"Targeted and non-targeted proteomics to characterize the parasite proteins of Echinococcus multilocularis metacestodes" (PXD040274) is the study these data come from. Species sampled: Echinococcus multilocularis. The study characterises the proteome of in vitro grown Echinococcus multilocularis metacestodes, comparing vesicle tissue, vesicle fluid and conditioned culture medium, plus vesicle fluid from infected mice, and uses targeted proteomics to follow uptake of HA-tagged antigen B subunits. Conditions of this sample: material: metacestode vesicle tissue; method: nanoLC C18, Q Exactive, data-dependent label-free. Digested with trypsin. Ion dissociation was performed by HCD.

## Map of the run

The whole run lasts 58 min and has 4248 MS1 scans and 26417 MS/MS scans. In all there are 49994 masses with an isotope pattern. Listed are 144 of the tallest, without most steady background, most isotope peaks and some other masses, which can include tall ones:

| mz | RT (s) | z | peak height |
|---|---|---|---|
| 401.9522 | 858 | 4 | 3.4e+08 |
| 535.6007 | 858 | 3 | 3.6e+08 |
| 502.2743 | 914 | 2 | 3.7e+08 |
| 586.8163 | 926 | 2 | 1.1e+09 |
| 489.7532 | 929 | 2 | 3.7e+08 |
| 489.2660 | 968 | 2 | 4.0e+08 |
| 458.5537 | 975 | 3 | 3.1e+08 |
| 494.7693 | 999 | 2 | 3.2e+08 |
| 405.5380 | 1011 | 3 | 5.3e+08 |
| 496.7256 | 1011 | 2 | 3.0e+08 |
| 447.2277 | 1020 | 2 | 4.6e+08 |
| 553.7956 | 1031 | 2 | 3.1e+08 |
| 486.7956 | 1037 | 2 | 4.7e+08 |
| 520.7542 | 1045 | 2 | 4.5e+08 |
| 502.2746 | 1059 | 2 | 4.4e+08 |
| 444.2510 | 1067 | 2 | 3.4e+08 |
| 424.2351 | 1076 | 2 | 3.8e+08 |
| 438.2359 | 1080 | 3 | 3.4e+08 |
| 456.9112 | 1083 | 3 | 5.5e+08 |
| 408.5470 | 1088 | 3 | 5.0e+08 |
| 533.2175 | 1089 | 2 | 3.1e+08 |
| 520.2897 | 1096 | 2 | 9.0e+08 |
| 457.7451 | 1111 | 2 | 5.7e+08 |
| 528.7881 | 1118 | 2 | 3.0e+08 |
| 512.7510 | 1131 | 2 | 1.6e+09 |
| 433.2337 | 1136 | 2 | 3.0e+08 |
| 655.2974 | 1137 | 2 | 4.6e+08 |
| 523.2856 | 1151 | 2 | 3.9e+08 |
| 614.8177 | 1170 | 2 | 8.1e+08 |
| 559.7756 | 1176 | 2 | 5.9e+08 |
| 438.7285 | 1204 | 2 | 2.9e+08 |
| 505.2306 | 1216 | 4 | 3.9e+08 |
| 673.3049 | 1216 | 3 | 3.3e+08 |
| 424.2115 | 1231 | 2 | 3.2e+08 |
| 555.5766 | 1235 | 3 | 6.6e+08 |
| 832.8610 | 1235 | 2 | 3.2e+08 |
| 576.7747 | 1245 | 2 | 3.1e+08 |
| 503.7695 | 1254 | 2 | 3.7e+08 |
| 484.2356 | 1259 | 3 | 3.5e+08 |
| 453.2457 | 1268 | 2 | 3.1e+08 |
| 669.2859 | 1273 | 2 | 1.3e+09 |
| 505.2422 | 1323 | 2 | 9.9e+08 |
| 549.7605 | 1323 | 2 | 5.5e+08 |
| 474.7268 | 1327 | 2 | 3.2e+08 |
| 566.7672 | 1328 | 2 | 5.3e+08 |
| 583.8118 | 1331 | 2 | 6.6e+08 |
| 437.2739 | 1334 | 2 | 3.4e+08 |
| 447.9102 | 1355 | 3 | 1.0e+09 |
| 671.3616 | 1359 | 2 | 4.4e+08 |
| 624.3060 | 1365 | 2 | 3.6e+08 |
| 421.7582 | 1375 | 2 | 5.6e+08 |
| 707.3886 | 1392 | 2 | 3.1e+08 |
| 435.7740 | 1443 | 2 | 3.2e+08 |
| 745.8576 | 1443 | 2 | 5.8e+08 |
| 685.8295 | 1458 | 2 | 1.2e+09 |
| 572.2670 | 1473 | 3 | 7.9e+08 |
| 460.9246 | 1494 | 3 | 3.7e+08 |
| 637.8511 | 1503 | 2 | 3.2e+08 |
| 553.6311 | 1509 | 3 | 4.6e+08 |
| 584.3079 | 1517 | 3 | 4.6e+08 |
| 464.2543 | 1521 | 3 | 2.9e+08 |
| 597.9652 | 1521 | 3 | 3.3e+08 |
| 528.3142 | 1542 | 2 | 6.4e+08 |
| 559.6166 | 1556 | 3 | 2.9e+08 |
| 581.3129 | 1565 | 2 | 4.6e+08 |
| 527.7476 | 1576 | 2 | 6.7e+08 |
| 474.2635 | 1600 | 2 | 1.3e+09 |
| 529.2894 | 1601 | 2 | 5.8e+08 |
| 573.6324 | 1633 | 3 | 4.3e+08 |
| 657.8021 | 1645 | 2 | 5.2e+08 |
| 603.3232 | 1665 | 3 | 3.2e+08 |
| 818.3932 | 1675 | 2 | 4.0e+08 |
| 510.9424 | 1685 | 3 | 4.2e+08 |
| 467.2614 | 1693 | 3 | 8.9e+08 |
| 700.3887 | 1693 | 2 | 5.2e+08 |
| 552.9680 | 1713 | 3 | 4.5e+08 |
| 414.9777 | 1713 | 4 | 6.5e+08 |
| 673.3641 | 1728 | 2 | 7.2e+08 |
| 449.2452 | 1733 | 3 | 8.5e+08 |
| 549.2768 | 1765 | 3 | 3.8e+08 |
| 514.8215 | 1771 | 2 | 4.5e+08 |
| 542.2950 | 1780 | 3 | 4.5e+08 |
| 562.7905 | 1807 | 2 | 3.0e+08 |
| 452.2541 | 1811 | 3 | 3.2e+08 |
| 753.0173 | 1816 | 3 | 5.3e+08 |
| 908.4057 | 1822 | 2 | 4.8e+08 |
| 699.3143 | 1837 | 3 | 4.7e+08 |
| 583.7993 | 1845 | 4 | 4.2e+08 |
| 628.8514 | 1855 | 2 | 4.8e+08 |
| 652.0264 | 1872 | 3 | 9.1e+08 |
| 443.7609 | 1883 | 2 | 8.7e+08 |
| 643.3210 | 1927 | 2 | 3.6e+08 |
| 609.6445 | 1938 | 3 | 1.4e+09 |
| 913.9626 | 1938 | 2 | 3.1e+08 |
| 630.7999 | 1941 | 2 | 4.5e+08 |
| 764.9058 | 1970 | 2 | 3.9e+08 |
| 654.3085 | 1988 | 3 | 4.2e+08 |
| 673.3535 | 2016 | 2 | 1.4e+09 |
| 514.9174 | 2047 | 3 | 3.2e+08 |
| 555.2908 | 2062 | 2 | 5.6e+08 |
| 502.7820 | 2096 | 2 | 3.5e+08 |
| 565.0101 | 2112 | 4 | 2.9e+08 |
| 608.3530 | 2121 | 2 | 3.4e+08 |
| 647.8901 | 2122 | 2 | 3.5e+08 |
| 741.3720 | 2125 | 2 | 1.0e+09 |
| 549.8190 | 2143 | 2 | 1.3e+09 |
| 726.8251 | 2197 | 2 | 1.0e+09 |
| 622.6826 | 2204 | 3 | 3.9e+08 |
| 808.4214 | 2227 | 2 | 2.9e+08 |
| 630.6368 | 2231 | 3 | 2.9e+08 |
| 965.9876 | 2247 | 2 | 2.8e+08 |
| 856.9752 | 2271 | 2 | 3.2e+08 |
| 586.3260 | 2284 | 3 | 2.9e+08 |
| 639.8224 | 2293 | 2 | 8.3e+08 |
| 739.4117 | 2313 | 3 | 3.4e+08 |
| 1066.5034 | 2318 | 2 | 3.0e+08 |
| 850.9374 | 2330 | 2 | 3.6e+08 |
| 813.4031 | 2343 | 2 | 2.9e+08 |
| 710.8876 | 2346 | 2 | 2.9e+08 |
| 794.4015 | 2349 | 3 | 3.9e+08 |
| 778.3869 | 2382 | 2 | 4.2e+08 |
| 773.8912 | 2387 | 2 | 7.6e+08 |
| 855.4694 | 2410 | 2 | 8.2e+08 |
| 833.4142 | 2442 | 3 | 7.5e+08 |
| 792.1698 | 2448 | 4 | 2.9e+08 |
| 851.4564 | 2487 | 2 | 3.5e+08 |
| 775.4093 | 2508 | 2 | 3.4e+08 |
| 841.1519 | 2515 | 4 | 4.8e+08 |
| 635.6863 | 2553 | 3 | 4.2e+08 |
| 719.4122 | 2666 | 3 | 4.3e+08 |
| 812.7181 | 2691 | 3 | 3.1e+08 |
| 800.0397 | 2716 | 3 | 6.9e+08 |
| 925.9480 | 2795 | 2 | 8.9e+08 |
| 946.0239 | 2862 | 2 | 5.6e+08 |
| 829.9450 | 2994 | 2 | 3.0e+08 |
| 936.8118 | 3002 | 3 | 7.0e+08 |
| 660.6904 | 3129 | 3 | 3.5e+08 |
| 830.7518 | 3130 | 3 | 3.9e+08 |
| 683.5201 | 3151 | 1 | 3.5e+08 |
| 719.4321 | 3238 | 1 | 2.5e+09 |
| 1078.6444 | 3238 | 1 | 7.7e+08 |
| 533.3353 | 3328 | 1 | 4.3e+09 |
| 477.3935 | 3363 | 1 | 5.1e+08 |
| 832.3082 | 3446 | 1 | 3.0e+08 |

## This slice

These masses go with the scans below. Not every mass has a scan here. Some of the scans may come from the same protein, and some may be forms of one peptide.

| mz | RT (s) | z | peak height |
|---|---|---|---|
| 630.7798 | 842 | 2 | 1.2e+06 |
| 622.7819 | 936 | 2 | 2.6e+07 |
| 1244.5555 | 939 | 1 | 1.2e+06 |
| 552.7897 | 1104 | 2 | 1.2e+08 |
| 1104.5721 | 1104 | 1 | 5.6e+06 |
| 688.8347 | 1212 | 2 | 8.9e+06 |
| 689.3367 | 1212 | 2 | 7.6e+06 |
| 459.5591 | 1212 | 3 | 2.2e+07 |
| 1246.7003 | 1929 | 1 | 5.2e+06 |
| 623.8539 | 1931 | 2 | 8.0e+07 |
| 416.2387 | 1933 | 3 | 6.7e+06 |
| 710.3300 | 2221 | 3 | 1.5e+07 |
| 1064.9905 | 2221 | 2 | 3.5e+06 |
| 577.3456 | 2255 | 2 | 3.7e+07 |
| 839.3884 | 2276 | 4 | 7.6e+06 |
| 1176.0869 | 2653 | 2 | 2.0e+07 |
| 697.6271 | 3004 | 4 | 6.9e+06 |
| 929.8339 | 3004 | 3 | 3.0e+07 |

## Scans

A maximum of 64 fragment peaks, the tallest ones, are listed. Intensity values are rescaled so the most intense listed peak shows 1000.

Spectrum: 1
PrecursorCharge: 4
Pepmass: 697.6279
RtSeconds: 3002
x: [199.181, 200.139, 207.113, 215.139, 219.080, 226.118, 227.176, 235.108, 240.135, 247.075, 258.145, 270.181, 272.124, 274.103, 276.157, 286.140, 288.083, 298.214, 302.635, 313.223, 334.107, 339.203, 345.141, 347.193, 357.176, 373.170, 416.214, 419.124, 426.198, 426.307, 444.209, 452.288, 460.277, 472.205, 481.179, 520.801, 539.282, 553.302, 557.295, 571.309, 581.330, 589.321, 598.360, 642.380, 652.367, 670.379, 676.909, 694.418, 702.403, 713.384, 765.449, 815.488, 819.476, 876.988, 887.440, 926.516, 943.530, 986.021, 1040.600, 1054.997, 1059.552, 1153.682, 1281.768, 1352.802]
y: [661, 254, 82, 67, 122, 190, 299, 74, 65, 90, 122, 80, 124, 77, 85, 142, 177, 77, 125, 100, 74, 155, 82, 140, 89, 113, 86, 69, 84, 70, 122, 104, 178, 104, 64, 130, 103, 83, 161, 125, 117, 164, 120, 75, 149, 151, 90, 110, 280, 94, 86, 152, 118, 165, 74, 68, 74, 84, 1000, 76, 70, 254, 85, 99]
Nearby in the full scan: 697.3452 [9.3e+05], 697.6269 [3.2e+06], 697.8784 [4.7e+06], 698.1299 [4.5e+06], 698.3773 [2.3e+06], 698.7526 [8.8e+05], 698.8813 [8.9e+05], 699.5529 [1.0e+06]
Matched peaks:
276.157  y2
347.193  y3
460.277  y4
589.321  y5
702.403  y6
815.488  y7
943.530  y8
1040.600  y9
520.801  y9(2+)
1153.682  y10
1281.768  y11
1352.802  y12
676.909  y12(2+)
819.476  y15(2+)
876.988  y16(2+)
986.021  y18(2+)
1059.552  y19(2+)
227.176  b2
298.214  b3
571.309  b6
670.379  b7
258.145  y2-H2O
926.516  y8-NH3
553.302  b6-H2O
652.367  b7-H2O
199.181  a2
642.380  a7
200.139  AK internal
207.113  FS-CO internal
219.080  SM internal
226.118  PQ internal
235.108  FS internal
247.075  MD internal
272.124  DGV internal
274.103  TDG internal
286.140  GDI internal
288.083  DGD internal
313.223  IAK internal
334.107  SMD internal
339.203  LPQ internal
345.141  ATDG internal
357.176  GDIA internal
373.170  TDGV internal
419.124  MDGD internal
426.307  IAKL internal
452.288  LPQI internal
481.179  FSMD internal
581.330  PQILE internal
694.418  PQILEL internal
Assignment: LIATDGVFSMDGDIAKLPQILELAEK
Assignment confidence: 0.99
Source protein: 2 amino 3 ketobutyrate coenzyme A ligase (EmuJ_000107200, A0A087VY86)

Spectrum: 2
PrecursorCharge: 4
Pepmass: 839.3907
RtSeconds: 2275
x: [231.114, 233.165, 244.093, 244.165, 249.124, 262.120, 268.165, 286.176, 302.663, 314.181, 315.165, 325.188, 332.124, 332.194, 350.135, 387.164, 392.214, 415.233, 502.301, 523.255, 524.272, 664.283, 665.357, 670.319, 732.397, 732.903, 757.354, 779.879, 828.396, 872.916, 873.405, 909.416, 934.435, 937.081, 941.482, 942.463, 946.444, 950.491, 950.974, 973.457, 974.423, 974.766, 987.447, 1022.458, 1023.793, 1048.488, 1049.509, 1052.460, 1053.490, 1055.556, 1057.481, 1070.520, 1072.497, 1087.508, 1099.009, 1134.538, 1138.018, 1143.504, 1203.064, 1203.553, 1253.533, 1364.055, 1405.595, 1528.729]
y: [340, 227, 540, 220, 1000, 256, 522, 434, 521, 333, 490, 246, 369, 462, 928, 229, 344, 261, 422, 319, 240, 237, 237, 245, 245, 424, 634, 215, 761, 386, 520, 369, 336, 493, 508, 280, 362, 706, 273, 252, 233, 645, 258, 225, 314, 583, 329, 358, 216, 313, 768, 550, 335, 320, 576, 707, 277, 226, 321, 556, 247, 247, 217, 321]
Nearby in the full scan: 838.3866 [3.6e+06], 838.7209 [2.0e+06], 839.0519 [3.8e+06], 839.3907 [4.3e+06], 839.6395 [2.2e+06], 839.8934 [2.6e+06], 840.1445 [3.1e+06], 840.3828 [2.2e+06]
Matched peaks:
332.194  y3
502.301  y5
665.357  y6
779.879  y14(2+)
872.916  y16(2+)
946.444  y17(2+)
1048.488  y19(2+)
1099.009  y20(2+)
1134.538  y21(2+)
1203.064  y22(2+)
937.081  y25(3+)
974.766  y26(3+)
1023.793  y27(3+)
1057.481  y28(3+)
286.176  b3
1087.508  b9
314.181  y3-H2O
315.165  y3-NH3
268.165  b3-H2O
415.233  b4-H2O
Assignment: AITFIDEC(cam)HATGFFGETGRGTEEYYGLQGK
Assignment confidence: 0.90
Source protein: 2 amino 3 ketobutyrate coenzyme A ligase (EmuJ_000107200, A0A087VY86)

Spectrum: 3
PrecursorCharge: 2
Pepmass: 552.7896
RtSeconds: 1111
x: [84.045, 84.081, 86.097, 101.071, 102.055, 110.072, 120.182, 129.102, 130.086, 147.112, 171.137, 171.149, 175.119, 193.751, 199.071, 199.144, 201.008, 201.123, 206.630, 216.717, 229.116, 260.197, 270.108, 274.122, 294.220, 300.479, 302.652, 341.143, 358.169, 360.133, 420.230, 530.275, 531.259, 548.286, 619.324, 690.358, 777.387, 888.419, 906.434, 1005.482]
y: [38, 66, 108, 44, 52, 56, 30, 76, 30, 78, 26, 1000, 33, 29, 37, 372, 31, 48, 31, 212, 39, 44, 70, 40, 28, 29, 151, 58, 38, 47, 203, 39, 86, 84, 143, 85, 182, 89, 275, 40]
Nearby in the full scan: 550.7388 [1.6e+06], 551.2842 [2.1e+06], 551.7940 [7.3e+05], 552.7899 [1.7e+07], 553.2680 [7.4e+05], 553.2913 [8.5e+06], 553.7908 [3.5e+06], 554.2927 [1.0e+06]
Matched peaks:
147.112  y1
260.197  y2
420.230  y3
548.286  y4
619.324  y5
690.358  y6
777.387  y7
906.434  y8
199.144  b2
129.102  y1-H2O
130.086  y1-NH3
530.275  y4-H2O
531.259  y4-NH3
888.419  y8-H2O
171.149  a2
201.123  VE-CO internal
229.116  VE internal
274.122  C(cam)L internal
358.169  SAAQ internal
360.133  AQC(cam) internal
84.045  imm(E-H2O)
84.081  imm(K-NH3)
86.097  imm(L/I)
101.071  imm(Q)
102.055  imm(E)
Assignment: VVESAAQC(cam)LK
Assignment confidence: 0.99
Source protein: 2 amino 3 ketobutyrate coenzyme A ligase (EmuJ_000107200, A0A087VY86)

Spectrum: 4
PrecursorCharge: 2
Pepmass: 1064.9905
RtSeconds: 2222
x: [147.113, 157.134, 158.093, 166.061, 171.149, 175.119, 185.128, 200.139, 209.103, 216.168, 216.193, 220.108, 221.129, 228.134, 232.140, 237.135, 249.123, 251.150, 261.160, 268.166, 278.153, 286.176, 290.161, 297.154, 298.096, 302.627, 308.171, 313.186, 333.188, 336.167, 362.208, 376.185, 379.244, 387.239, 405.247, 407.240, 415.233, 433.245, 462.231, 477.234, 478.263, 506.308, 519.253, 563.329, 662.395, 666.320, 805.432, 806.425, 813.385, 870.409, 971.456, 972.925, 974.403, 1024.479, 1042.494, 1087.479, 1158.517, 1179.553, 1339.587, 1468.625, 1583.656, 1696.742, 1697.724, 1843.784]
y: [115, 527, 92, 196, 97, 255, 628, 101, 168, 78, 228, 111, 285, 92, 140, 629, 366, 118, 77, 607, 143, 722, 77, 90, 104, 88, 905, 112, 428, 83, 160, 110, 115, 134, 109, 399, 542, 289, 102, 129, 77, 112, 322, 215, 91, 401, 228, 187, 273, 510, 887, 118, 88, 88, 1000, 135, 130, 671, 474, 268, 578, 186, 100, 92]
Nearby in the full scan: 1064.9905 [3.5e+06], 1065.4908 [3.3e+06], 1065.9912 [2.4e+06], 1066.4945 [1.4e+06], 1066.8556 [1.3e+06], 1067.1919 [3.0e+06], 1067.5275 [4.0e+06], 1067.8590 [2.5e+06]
Matched peaks:
175.119  y1
232.140  y2
333.188  y3
462.231  y4
519.253  y5
666.320  y6
813.385  y7
870.409  y8
971.456  y9
1042.494  y10
1179.553  y11
1339.587  y12
1468.625  y13
1583.656  y14
1696.742  y15
1843.784  y16
972.925  y17(2+)
185.128  b2
286.176  b3
433.245  b4
1087.479  b9
1158.517  b10
158.093  y1-NH3
1024.479  y10-H2O
268.166  b3-H2O
415.233  b4-H2O
157.134  a2
405.247  a4
209.103  HA internal
221.129  TF-CO internal
249.123  TF internal
261.160  FI internal
298.096  C(cam)H internal
362.208  ITF internal
376.185  FID internal
477.234  TFID internal
Assignment: AITFIDEC(cam)HATGFFGETGR
Assignment confidence: 0.99
Source protein: 2 amino 3 ketobutyrate coenzyme A ligase (EmuJ_000107200, A0A087VY86)

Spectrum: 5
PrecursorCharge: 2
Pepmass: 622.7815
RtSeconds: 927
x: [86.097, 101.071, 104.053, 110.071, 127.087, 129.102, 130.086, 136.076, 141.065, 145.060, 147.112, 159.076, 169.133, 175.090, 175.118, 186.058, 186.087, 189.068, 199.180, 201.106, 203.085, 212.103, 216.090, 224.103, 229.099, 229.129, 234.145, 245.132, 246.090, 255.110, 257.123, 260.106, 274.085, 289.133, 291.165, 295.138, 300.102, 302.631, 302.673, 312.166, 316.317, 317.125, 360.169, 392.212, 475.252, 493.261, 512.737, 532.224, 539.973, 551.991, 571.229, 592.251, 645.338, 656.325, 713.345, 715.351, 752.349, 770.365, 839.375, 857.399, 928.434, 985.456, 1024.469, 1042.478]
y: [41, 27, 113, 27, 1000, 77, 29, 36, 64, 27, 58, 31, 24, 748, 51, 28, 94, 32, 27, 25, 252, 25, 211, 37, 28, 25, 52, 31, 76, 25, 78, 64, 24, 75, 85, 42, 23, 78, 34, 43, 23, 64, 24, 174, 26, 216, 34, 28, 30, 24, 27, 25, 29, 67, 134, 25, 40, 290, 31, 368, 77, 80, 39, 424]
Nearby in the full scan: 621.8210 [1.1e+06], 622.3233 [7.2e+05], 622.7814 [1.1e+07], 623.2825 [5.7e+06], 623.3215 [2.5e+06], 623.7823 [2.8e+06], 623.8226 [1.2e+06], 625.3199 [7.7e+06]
Matched peaks:
147.112  y1
234.145  y2
291.165  y3
392.212  y4
493.261  y5
656.325  y6
713.345  y7
770.365  y8
857.399  y9
928.434  y10
985.456  y11
1042.478  y12
203.085  b2
260.106  b3
317.125  b4
129.102  y1-H2O
130.086  y1-NH3
475.252  y5-H2O
752.349  y8-H2O
1024.469  y12-H2O
512.737  y12-H2O(2+)
571.229  b8-H2O
175.090  a2
289.133  a4
141.065  AS-H2O internal
145.060  SG internal
159.076  AS internal
186.087  GGA internal
189.068  MG internal
246.090  MGG internal
104.053  imm(M)
136.076  imm(Y)
Assignment: AMGGASGGYTTGSK
Assignment confidence: 0.99
Source protein: 2 amino 3 ketobutyrate coenzyme A ligase (EmuJ_000107200, A0A087VY86)

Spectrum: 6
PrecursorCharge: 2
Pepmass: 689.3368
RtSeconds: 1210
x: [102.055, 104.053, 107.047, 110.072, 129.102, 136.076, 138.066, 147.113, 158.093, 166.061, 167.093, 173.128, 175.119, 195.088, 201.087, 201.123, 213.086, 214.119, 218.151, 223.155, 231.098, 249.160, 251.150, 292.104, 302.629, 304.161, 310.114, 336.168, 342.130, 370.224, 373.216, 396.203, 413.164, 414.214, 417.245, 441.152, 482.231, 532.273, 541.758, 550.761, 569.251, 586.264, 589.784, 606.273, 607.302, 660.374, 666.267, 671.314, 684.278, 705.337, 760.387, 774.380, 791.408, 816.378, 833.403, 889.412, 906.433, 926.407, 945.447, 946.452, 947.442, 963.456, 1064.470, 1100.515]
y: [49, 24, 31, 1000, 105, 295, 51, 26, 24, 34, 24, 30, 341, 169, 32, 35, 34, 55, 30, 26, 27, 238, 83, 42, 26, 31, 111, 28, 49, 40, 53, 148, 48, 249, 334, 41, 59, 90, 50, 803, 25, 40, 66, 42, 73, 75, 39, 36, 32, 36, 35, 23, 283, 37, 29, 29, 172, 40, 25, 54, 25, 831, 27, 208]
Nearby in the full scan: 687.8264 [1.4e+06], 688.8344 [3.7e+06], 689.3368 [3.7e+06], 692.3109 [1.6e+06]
Matched peaks:
175.119  y1
304.161  y2
417.245  y3
532.273  y4
660.374  y5
791.408  y6
396.203  y6(2+)
906.433  y7
963.456  y8
482.231  y8(2+)
1100.515  y9
550.761  y9(2+)
607.302  y10(2+)
414.214  b3
586.264  b5
158.093  y1-NH3
774.380  y6-NH3
889.412  y7-NH3
945.447  y8-H2O
541.758  y9-H2O(2+)
249.160  a2
167.093  HG-CO internal
195.088  HG internal
223.155  LH-CO internal
251.150  LH internal
310.114  HGD internal
441.152  HGDM internal
102.055  imm(E)
104.053  imm(M)
110.072  imm(H)
136.076  imm(Y)
946.452  y8-H2O iso1
Assignment: YLHGDMKDLER selected as M+1
Assignment confidence: 0.99
Source protein: 2 amino 3 ketobutyrate coenzyme A ligase (EmuJ_000107200, A0A087VY86)

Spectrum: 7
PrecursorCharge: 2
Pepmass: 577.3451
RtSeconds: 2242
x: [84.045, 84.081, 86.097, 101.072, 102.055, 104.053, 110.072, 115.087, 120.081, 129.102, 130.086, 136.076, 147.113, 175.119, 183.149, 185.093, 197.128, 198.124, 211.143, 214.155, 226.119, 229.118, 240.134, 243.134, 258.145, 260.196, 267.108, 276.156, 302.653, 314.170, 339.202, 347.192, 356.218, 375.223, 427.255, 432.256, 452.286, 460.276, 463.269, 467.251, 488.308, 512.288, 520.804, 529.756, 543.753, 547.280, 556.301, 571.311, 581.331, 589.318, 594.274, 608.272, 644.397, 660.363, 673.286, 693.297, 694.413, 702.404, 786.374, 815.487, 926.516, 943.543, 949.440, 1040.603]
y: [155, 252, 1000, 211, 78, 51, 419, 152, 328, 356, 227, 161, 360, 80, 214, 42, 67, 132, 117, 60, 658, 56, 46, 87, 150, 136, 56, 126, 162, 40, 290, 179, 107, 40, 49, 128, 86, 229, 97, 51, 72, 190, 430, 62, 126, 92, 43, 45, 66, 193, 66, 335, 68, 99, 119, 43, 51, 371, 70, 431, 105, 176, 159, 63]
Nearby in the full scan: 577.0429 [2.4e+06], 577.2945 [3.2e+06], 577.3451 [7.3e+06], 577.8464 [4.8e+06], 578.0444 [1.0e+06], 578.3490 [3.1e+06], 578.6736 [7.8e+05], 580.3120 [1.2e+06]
Relative to scan 1, this peptide measures about 1633.81 Da lighter. Shared peaks include scan 1's y3, y4, y5, y6, y7, y8, y9 and y9(2+).
Matched peaks:
147.113  y1
276.156  y2
347.192  y3
460.276  y4
589.318  y5
702.404  y6
815.487  y7
943.543  y8
1040.603  y9
520.804  y9(2+)
211.143  b2
339.202  b3
452.286  b4
694.413  b6
129.102  y1-H2O
130.086  y1-NH3
258.145  y2-H2O
571.311  y5-H2O
926.516  y8-NH3
463.269  y8-H2O(2+)
512.288  y9-NH3(2+)
183.149  a2
198.124  PQ-CO internal
226.119  PQ internal
243.134  LE internal
314.170  ELA internal
356.218  ILE internal
427.255  LELA internal
581.331  PQILE internal
84.045  imm(E-H2O)
84.081  imm(K-NH3)
86.097  imm(L/I)
101.072  imm(Q)
102.055  imm(E)
Assignment: LPQILELAEK
Assignment confidence: 0.99
Source protein: 2 amino 3 ketobutyrate coenzyme A ligase (EmuJ_000107200, A0A087VY86)
Further peaks fit a co-eluting peptide: TREGNDLYHEMITTGVIDLK [z=4] - y2 260.196, y3 375.223, y4 488.308, y6 644.397, b6 673.286, b7 786.374, b8 949.440

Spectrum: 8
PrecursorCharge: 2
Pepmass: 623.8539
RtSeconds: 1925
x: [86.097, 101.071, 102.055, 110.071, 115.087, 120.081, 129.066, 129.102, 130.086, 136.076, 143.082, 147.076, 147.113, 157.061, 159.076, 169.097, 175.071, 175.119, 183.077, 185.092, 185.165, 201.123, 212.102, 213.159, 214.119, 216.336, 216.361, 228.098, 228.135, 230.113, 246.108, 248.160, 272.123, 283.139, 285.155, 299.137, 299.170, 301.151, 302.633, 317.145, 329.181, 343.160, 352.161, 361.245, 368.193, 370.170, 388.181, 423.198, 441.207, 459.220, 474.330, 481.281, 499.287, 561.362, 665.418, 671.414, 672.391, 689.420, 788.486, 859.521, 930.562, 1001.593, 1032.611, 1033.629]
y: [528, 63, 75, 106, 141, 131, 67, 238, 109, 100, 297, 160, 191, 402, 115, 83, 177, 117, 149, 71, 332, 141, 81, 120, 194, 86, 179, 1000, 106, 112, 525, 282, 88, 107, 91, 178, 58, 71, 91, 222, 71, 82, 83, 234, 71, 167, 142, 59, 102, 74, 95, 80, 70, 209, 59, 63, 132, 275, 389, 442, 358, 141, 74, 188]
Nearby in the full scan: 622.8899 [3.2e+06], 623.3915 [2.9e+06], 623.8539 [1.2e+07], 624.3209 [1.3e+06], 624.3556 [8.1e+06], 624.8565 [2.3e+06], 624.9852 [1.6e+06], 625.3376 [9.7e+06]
Matched peaks:
147.113  y1
248.160  y2
361.245  y3
474.330  y4
561.362  y5
689.420  y6
788.486  y7
859.521  y8
930.562  y9
1001.593  y10
175.071  b2
246.108  b3
317.145  b4
388.181  b5
459.220  b6
129.102  y1-H2O
130.086  y1-NH3
671.414  y6-H2O
672.391  y6-NH3
157.061  b2-H2O
228.098  b3-H2O
299.137  b4-H2O
370.170  b5-H2O
441.207  b6-H2O
147.076  a2
115.087  AA-CO internal
143.082  AA internal
159.076  SA internal
201.123  SL internal
212.102  SAA-H2O internal
214.119  AAA internal
228.135  VQ internal
230.113  SAA internal
285.155  AAAA internal
299.170  AVQ internal
301.151  SAAA internal
329.181  QSL internal
86.097  imm(L/I)
101.071  imm(Q)
Assignment: SSAAAAVQSLITK
Assignment confidence: 0.99
Source protein: 2 amino 3 ketobutyrate coenzyme A ligase (EmuJ_000107200, A0A087VY86)

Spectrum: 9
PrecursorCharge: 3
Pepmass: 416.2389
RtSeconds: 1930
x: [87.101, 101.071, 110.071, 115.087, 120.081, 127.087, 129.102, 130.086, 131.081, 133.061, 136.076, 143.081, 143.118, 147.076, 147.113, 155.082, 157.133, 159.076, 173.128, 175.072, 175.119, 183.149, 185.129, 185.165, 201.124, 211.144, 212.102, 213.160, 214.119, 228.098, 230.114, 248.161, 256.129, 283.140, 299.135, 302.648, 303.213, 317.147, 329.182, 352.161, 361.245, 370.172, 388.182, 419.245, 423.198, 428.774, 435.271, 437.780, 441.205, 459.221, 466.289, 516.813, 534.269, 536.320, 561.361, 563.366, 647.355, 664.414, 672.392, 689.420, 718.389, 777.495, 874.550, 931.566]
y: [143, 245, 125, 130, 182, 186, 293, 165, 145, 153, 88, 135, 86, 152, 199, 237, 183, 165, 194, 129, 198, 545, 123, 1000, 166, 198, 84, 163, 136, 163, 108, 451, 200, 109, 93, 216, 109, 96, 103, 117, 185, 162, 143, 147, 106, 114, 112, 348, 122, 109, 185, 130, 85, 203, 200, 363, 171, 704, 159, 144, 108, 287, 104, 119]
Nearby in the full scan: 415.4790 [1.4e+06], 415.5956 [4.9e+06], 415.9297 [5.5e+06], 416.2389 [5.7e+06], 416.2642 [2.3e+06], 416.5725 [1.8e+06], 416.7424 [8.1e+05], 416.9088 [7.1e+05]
Same neutral mass as scan 8, at another charge and at about the same time. Recurring here: scan 8's b4, b5, b6, y1, y2, y3, y5 and y6.
Matched peaks:
147.113  y1
248.161  y2
361.245  y3
561.361  y5
689.420  y6
175.072  b2
317.147  b4
388.182  b5
459.221  b6
129.102  y1-H2O
130.086  y1-NH3
672.392  y6-NH3
228.098  b3-H2O
299.135  b4-H2O
370.172  b5-H2O
441.205  b6-H2O
147.076  a2
212.102  SAA-H2O internal
214.119  AAA internal
230.114  SAA internal
329.182  QSL internal
101.071  imm(Q)
Assignment: SSAAAAVQSLITK
Assignment confidence: 0.99
Source protein: 2 amino 3 ketobutyrate coenzyme A ligase (EmuJ_000107200, A0A087VY86)

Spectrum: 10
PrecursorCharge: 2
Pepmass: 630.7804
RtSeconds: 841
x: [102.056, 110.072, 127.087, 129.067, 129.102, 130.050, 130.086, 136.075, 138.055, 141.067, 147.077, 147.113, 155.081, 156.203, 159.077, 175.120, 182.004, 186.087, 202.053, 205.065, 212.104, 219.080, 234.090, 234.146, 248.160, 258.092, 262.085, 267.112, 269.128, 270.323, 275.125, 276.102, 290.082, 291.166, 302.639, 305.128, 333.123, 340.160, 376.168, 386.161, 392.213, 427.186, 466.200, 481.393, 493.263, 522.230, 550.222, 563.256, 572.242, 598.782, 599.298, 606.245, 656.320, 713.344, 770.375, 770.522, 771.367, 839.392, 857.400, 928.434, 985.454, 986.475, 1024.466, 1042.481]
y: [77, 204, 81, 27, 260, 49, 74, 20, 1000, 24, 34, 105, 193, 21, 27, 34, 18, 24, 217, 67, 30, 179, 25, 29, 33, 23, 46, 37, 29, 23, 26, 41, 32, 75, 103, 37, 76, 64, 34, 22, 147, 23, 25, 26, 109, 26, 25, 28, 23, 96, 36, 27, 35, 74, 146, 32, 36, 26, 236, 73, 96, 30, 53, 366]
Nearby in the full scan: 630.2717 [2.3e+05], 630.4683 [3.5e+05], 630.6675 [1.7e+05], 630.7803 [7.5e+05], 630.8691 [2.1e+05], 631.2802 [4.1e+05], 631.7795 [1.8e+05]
Compared with scan 5, the neutral mass is about 16.00 Da heavier. Recurring here: scan 5's y5, y6, y7, y8, y9, y10, y11 and y12. Shifted by that mass: scan 5's b2 to 219.080, b3 to 276.102, b4 to 333.123.
Matched peaks:
147.113  y1
234.146  y2
291.166  y3
392.213  y4
493.263  y5
656.320  y6
713.344  y7
770.375  y8
857.400  y9
928.434  y10
985.454  y11
1042.481  y12
219.080  b2
276.102  b3
333.123  b4
129.102  y1-H2O
130.086  y1-NH3
839.392  y9-H2O
1024.466  y12-H2O
155.081  b2-CH4SO
212.104  b3-CH4SO
258.092  b3-H2O
340.160  b5-CH4SO
305.128  a4
598.782  prec-CH4SO(2+)
186.087  GGA internal
262.085  M(ox)GG internal
136.075  imm(Y)
Assignment: AM(ox)GGASGGYTTGSK
Assignment confidence: 0.99
Source protein: 2 amino 3 ketobutyrate coenzyme A ligase (EmuJ_000107200, A0A087VY86)

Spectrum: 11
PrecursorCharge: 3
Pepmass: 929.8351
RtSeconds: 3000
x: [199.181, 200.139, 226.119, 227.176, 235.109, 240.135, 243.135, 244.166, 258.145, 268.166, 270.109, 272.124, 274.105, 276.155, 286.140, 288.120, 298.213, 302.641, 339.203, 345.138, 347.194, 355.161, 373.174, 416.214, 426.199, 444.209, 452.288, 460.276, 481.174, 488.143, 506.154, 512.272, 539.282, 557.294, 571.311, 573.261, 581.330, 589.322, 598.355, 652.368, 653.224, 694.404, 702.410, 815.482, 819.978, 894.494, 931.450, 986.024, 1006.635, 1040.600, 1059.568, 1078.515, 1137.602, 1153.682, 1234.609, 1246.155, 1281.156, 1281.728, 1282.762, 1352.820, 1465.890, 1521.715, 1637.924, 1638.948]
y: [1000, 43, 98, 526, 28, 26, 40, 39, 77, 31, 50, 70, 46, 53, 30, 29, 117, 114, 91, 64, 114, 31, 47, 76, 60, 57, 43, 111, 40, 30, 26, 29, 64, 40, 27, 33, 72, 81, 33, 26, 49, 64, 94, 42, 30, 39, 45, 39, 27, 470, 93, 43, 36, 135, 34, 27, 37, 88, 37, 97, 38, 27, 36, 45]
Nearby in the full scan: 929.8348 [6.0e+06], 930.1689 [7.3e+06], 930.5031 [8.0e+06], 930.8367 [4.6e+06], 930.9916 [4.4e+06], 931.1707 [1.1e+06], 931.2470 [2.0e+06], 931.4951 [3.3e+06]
The same neutral mass as scan 1, in a different charge state and at about the same time. The peaks in common include that scan's y5, y6, y7, y9, y10, y12, y18(2+) and y19(2+).
Matched peaks:
276.155  y2
347.194  y3
460.276  y4
589.322  y5
702.410  y6
815.482  y7
1040.600  y9
1153.682  y10
1352.820  y12
1465.890  y13
1637.924  y15
986.024  y18(2+)
1059.568  y19(2+)
1137.602  y21(2+)
1281.156  y24(2+)
227.176  b2
298.213  b3
571.311  b6
258.145  y2-H2O
652.368  b7-H2O
199.181  a2
200.139  AK internal
226.119  PQ internal
235.109  FS internal
243.135  LE internal
270.109  ATD-H2O internal
272.124  DGV internal
274.105  TDG internal
286.140  GDI internal
288.120  ATD internal
339.203  LPQ internal
345.138  ATDG internal
373.174  TDGV internal
452.288  LPQI internal
481.174  FSMD internal
581.330  PQILE internal
Assignment: LIATDGVFSMDGDIAKLPQILELAEK
Assignment confidence: 0.99
Source protein: 2 amino 3 ketobutyrate coenzyme A ligase (EmuJ_000107200, A0A087VY86)

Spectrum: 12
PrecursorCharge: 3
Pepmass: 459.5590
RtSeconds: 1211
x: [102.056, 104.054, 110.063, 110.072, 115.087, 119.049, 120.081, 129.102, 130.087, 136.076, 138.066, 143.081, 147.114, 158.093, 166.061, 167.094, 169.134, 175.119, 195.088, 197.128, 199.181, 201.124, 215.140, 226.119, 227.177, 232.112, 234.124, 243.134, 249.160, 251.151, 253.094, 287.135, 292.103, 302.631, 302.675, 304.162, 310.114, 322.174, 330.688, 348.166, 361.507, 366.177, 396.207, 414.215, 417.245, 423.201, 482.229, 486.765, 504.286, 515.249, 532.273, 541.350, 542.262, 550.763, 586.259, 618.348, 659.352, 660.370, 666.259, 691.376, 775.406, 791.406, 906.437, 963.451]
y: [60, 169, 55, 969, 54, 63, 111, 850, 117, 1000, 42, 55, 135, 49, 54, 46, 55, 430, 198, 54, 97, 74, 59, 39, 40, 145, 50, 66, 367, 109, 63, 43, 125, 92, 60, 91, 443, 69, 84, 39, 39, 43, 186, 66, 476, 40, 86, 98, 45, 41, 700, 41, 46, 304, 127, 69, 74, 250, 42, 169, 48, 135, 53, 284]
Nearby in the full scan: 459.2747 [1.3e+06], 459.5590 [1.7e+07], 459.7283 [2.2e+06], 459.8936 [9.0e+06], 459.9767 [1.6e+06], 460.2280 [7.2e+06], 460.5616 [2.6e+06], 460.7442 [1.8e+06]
Matched peaks:
175.119  y1
304.162  y2
417.245  y3
532.273  y4
660.370  y5
330.688  y5(2+)
791.406  y6
396.207  y6(2+)
906.437  y7
963.451  y8
482.229  y8(2+)
550.763  y9(2+)
414.215  b3
586.259  b5
423.201  b7(2+)
158.093  y1-NH3
287.135  y2-NH3
515.249  y4-NH3
322.174  y5-NH3(2+)
249.160  a2
167.094  HG-CO internal
195.088  HG internal
215.140  LE-CO internal
243.134  LE internal
251.151  LH internal
310.114  HGD internal
102.056  imm(E)
104.054  imm(M)
110.072  imm(H)
136.076  imm(Y)
Assignment: YLHGDMKDLER
Assignment confidence: 0.99
Source protein: 2 amino 3 ketobutyrate coenzyme A ligase (EmuJ_000107200, A0A087VY86)

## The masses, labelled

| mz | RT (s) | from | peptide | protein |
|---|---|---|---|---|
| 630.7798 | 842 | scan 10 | AM(ox)GGASGGYTTGSK | 2 amino 3 ketobutyrate coenzyme A ligase (A0A087VY86) |
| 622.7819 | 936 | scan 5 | AMGGASGGYTTGSK | 2 amino 3 ketobutyrate coenzyme A ligase (A0A087VY86) |
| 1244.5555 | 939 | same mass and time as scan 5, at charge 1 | AMGGASGGYTTGSK | 2 amino 3 ketobutyrate coenzyme A ligase (A0A087VY86) |
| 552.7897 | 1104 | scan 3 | VVESAAQC(cam)LK | 2 amino 3 ketobutyrate coenzyme A ligase (A0A087VY86) |
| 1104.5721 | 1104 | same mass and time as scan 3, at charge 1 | VVESAAQC(cam)LK | 2 amino 3 ketobutyrate coenzyme A ligase (A0A087VY86) |
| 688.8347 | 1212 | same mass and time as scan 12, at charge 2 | YLHGDMKDLER | 2 amino 3 ketobutyrate coenzyme A ligase (A0A087VY86) |
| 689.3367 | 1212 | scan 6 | YLHGDMKDLER selected as M+1 | 2 amino 3 ketobutyrate coenzyme A ligase (A0A087VY86) |
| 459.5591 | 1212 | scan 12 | YLHGDMKDLER | 2 amino 3 ketobutyrate coenzyme A ligase (A0A087VY86) |
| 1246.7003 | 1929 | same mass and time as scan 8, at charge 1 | SSAAAAVQSLITK | 2 amino 3 ketobutyrate coenzyme A ligase (A0A087VY86) |
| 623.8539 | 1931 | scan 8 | SSAAAAVQSLITK | 2 amino 3 ketobutyrate coenzyme A ligase (A0A087VY86) |
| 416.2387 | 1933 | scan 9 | SSAAAAVQSLITK | 2 amino 3 ketobutyrate coenzyme A ligase (A0A087VY86) |
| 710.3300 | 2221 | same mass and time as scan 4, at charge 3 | AITFIDEC(cam)HATGFFGETGR | 2 amino 3 ketobutyrate coenzyme A ligase (A0A087VY86) |
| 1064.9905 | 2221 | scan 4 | AITFIDEC(cam)HATGFFGETGR | 2 amino 3 ketobutyrate coenzyme A ligase (A0A087VY86) |
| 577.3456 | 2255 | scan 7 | LPQILELAEK | 2 amino 3 ketobutyrate coenzyme A ligase (A0A087VY86) |
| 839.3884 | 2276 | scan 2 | AITFIDEC(cam)HATGFFGETGRGTEEYYGLQGK | 2 amino 3 ketobutyrate coenzyme A ligase (A0A087VY86) |
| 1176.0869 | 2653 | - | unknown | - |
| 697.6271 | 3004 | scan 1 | LIATDGVFSMDGDIAKLPQILELAEK | 2 amino 3 ketobutyrate coenzyme A ligase (A0A087VY86) |
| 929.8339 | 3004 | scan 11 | LIATDGVFSMDGDIAKLPQILELAEK | 2 amino 3 ketobutyrate coenzyme A ligase (A0A087VY86) |

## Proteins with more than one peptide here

- Scans 1, 2, 3, 4, 5, 6, 7, 8, 9, 10, 11 and 12: 8 peptides of 2 amino 3 ketobutyrate coenzyme A ligase (EmuJ_000107200, A0A087VY86). These scans cover residues 22-34, 85-94, 177-187, 199-224, 227-256 and 267-280 of its 421 residues.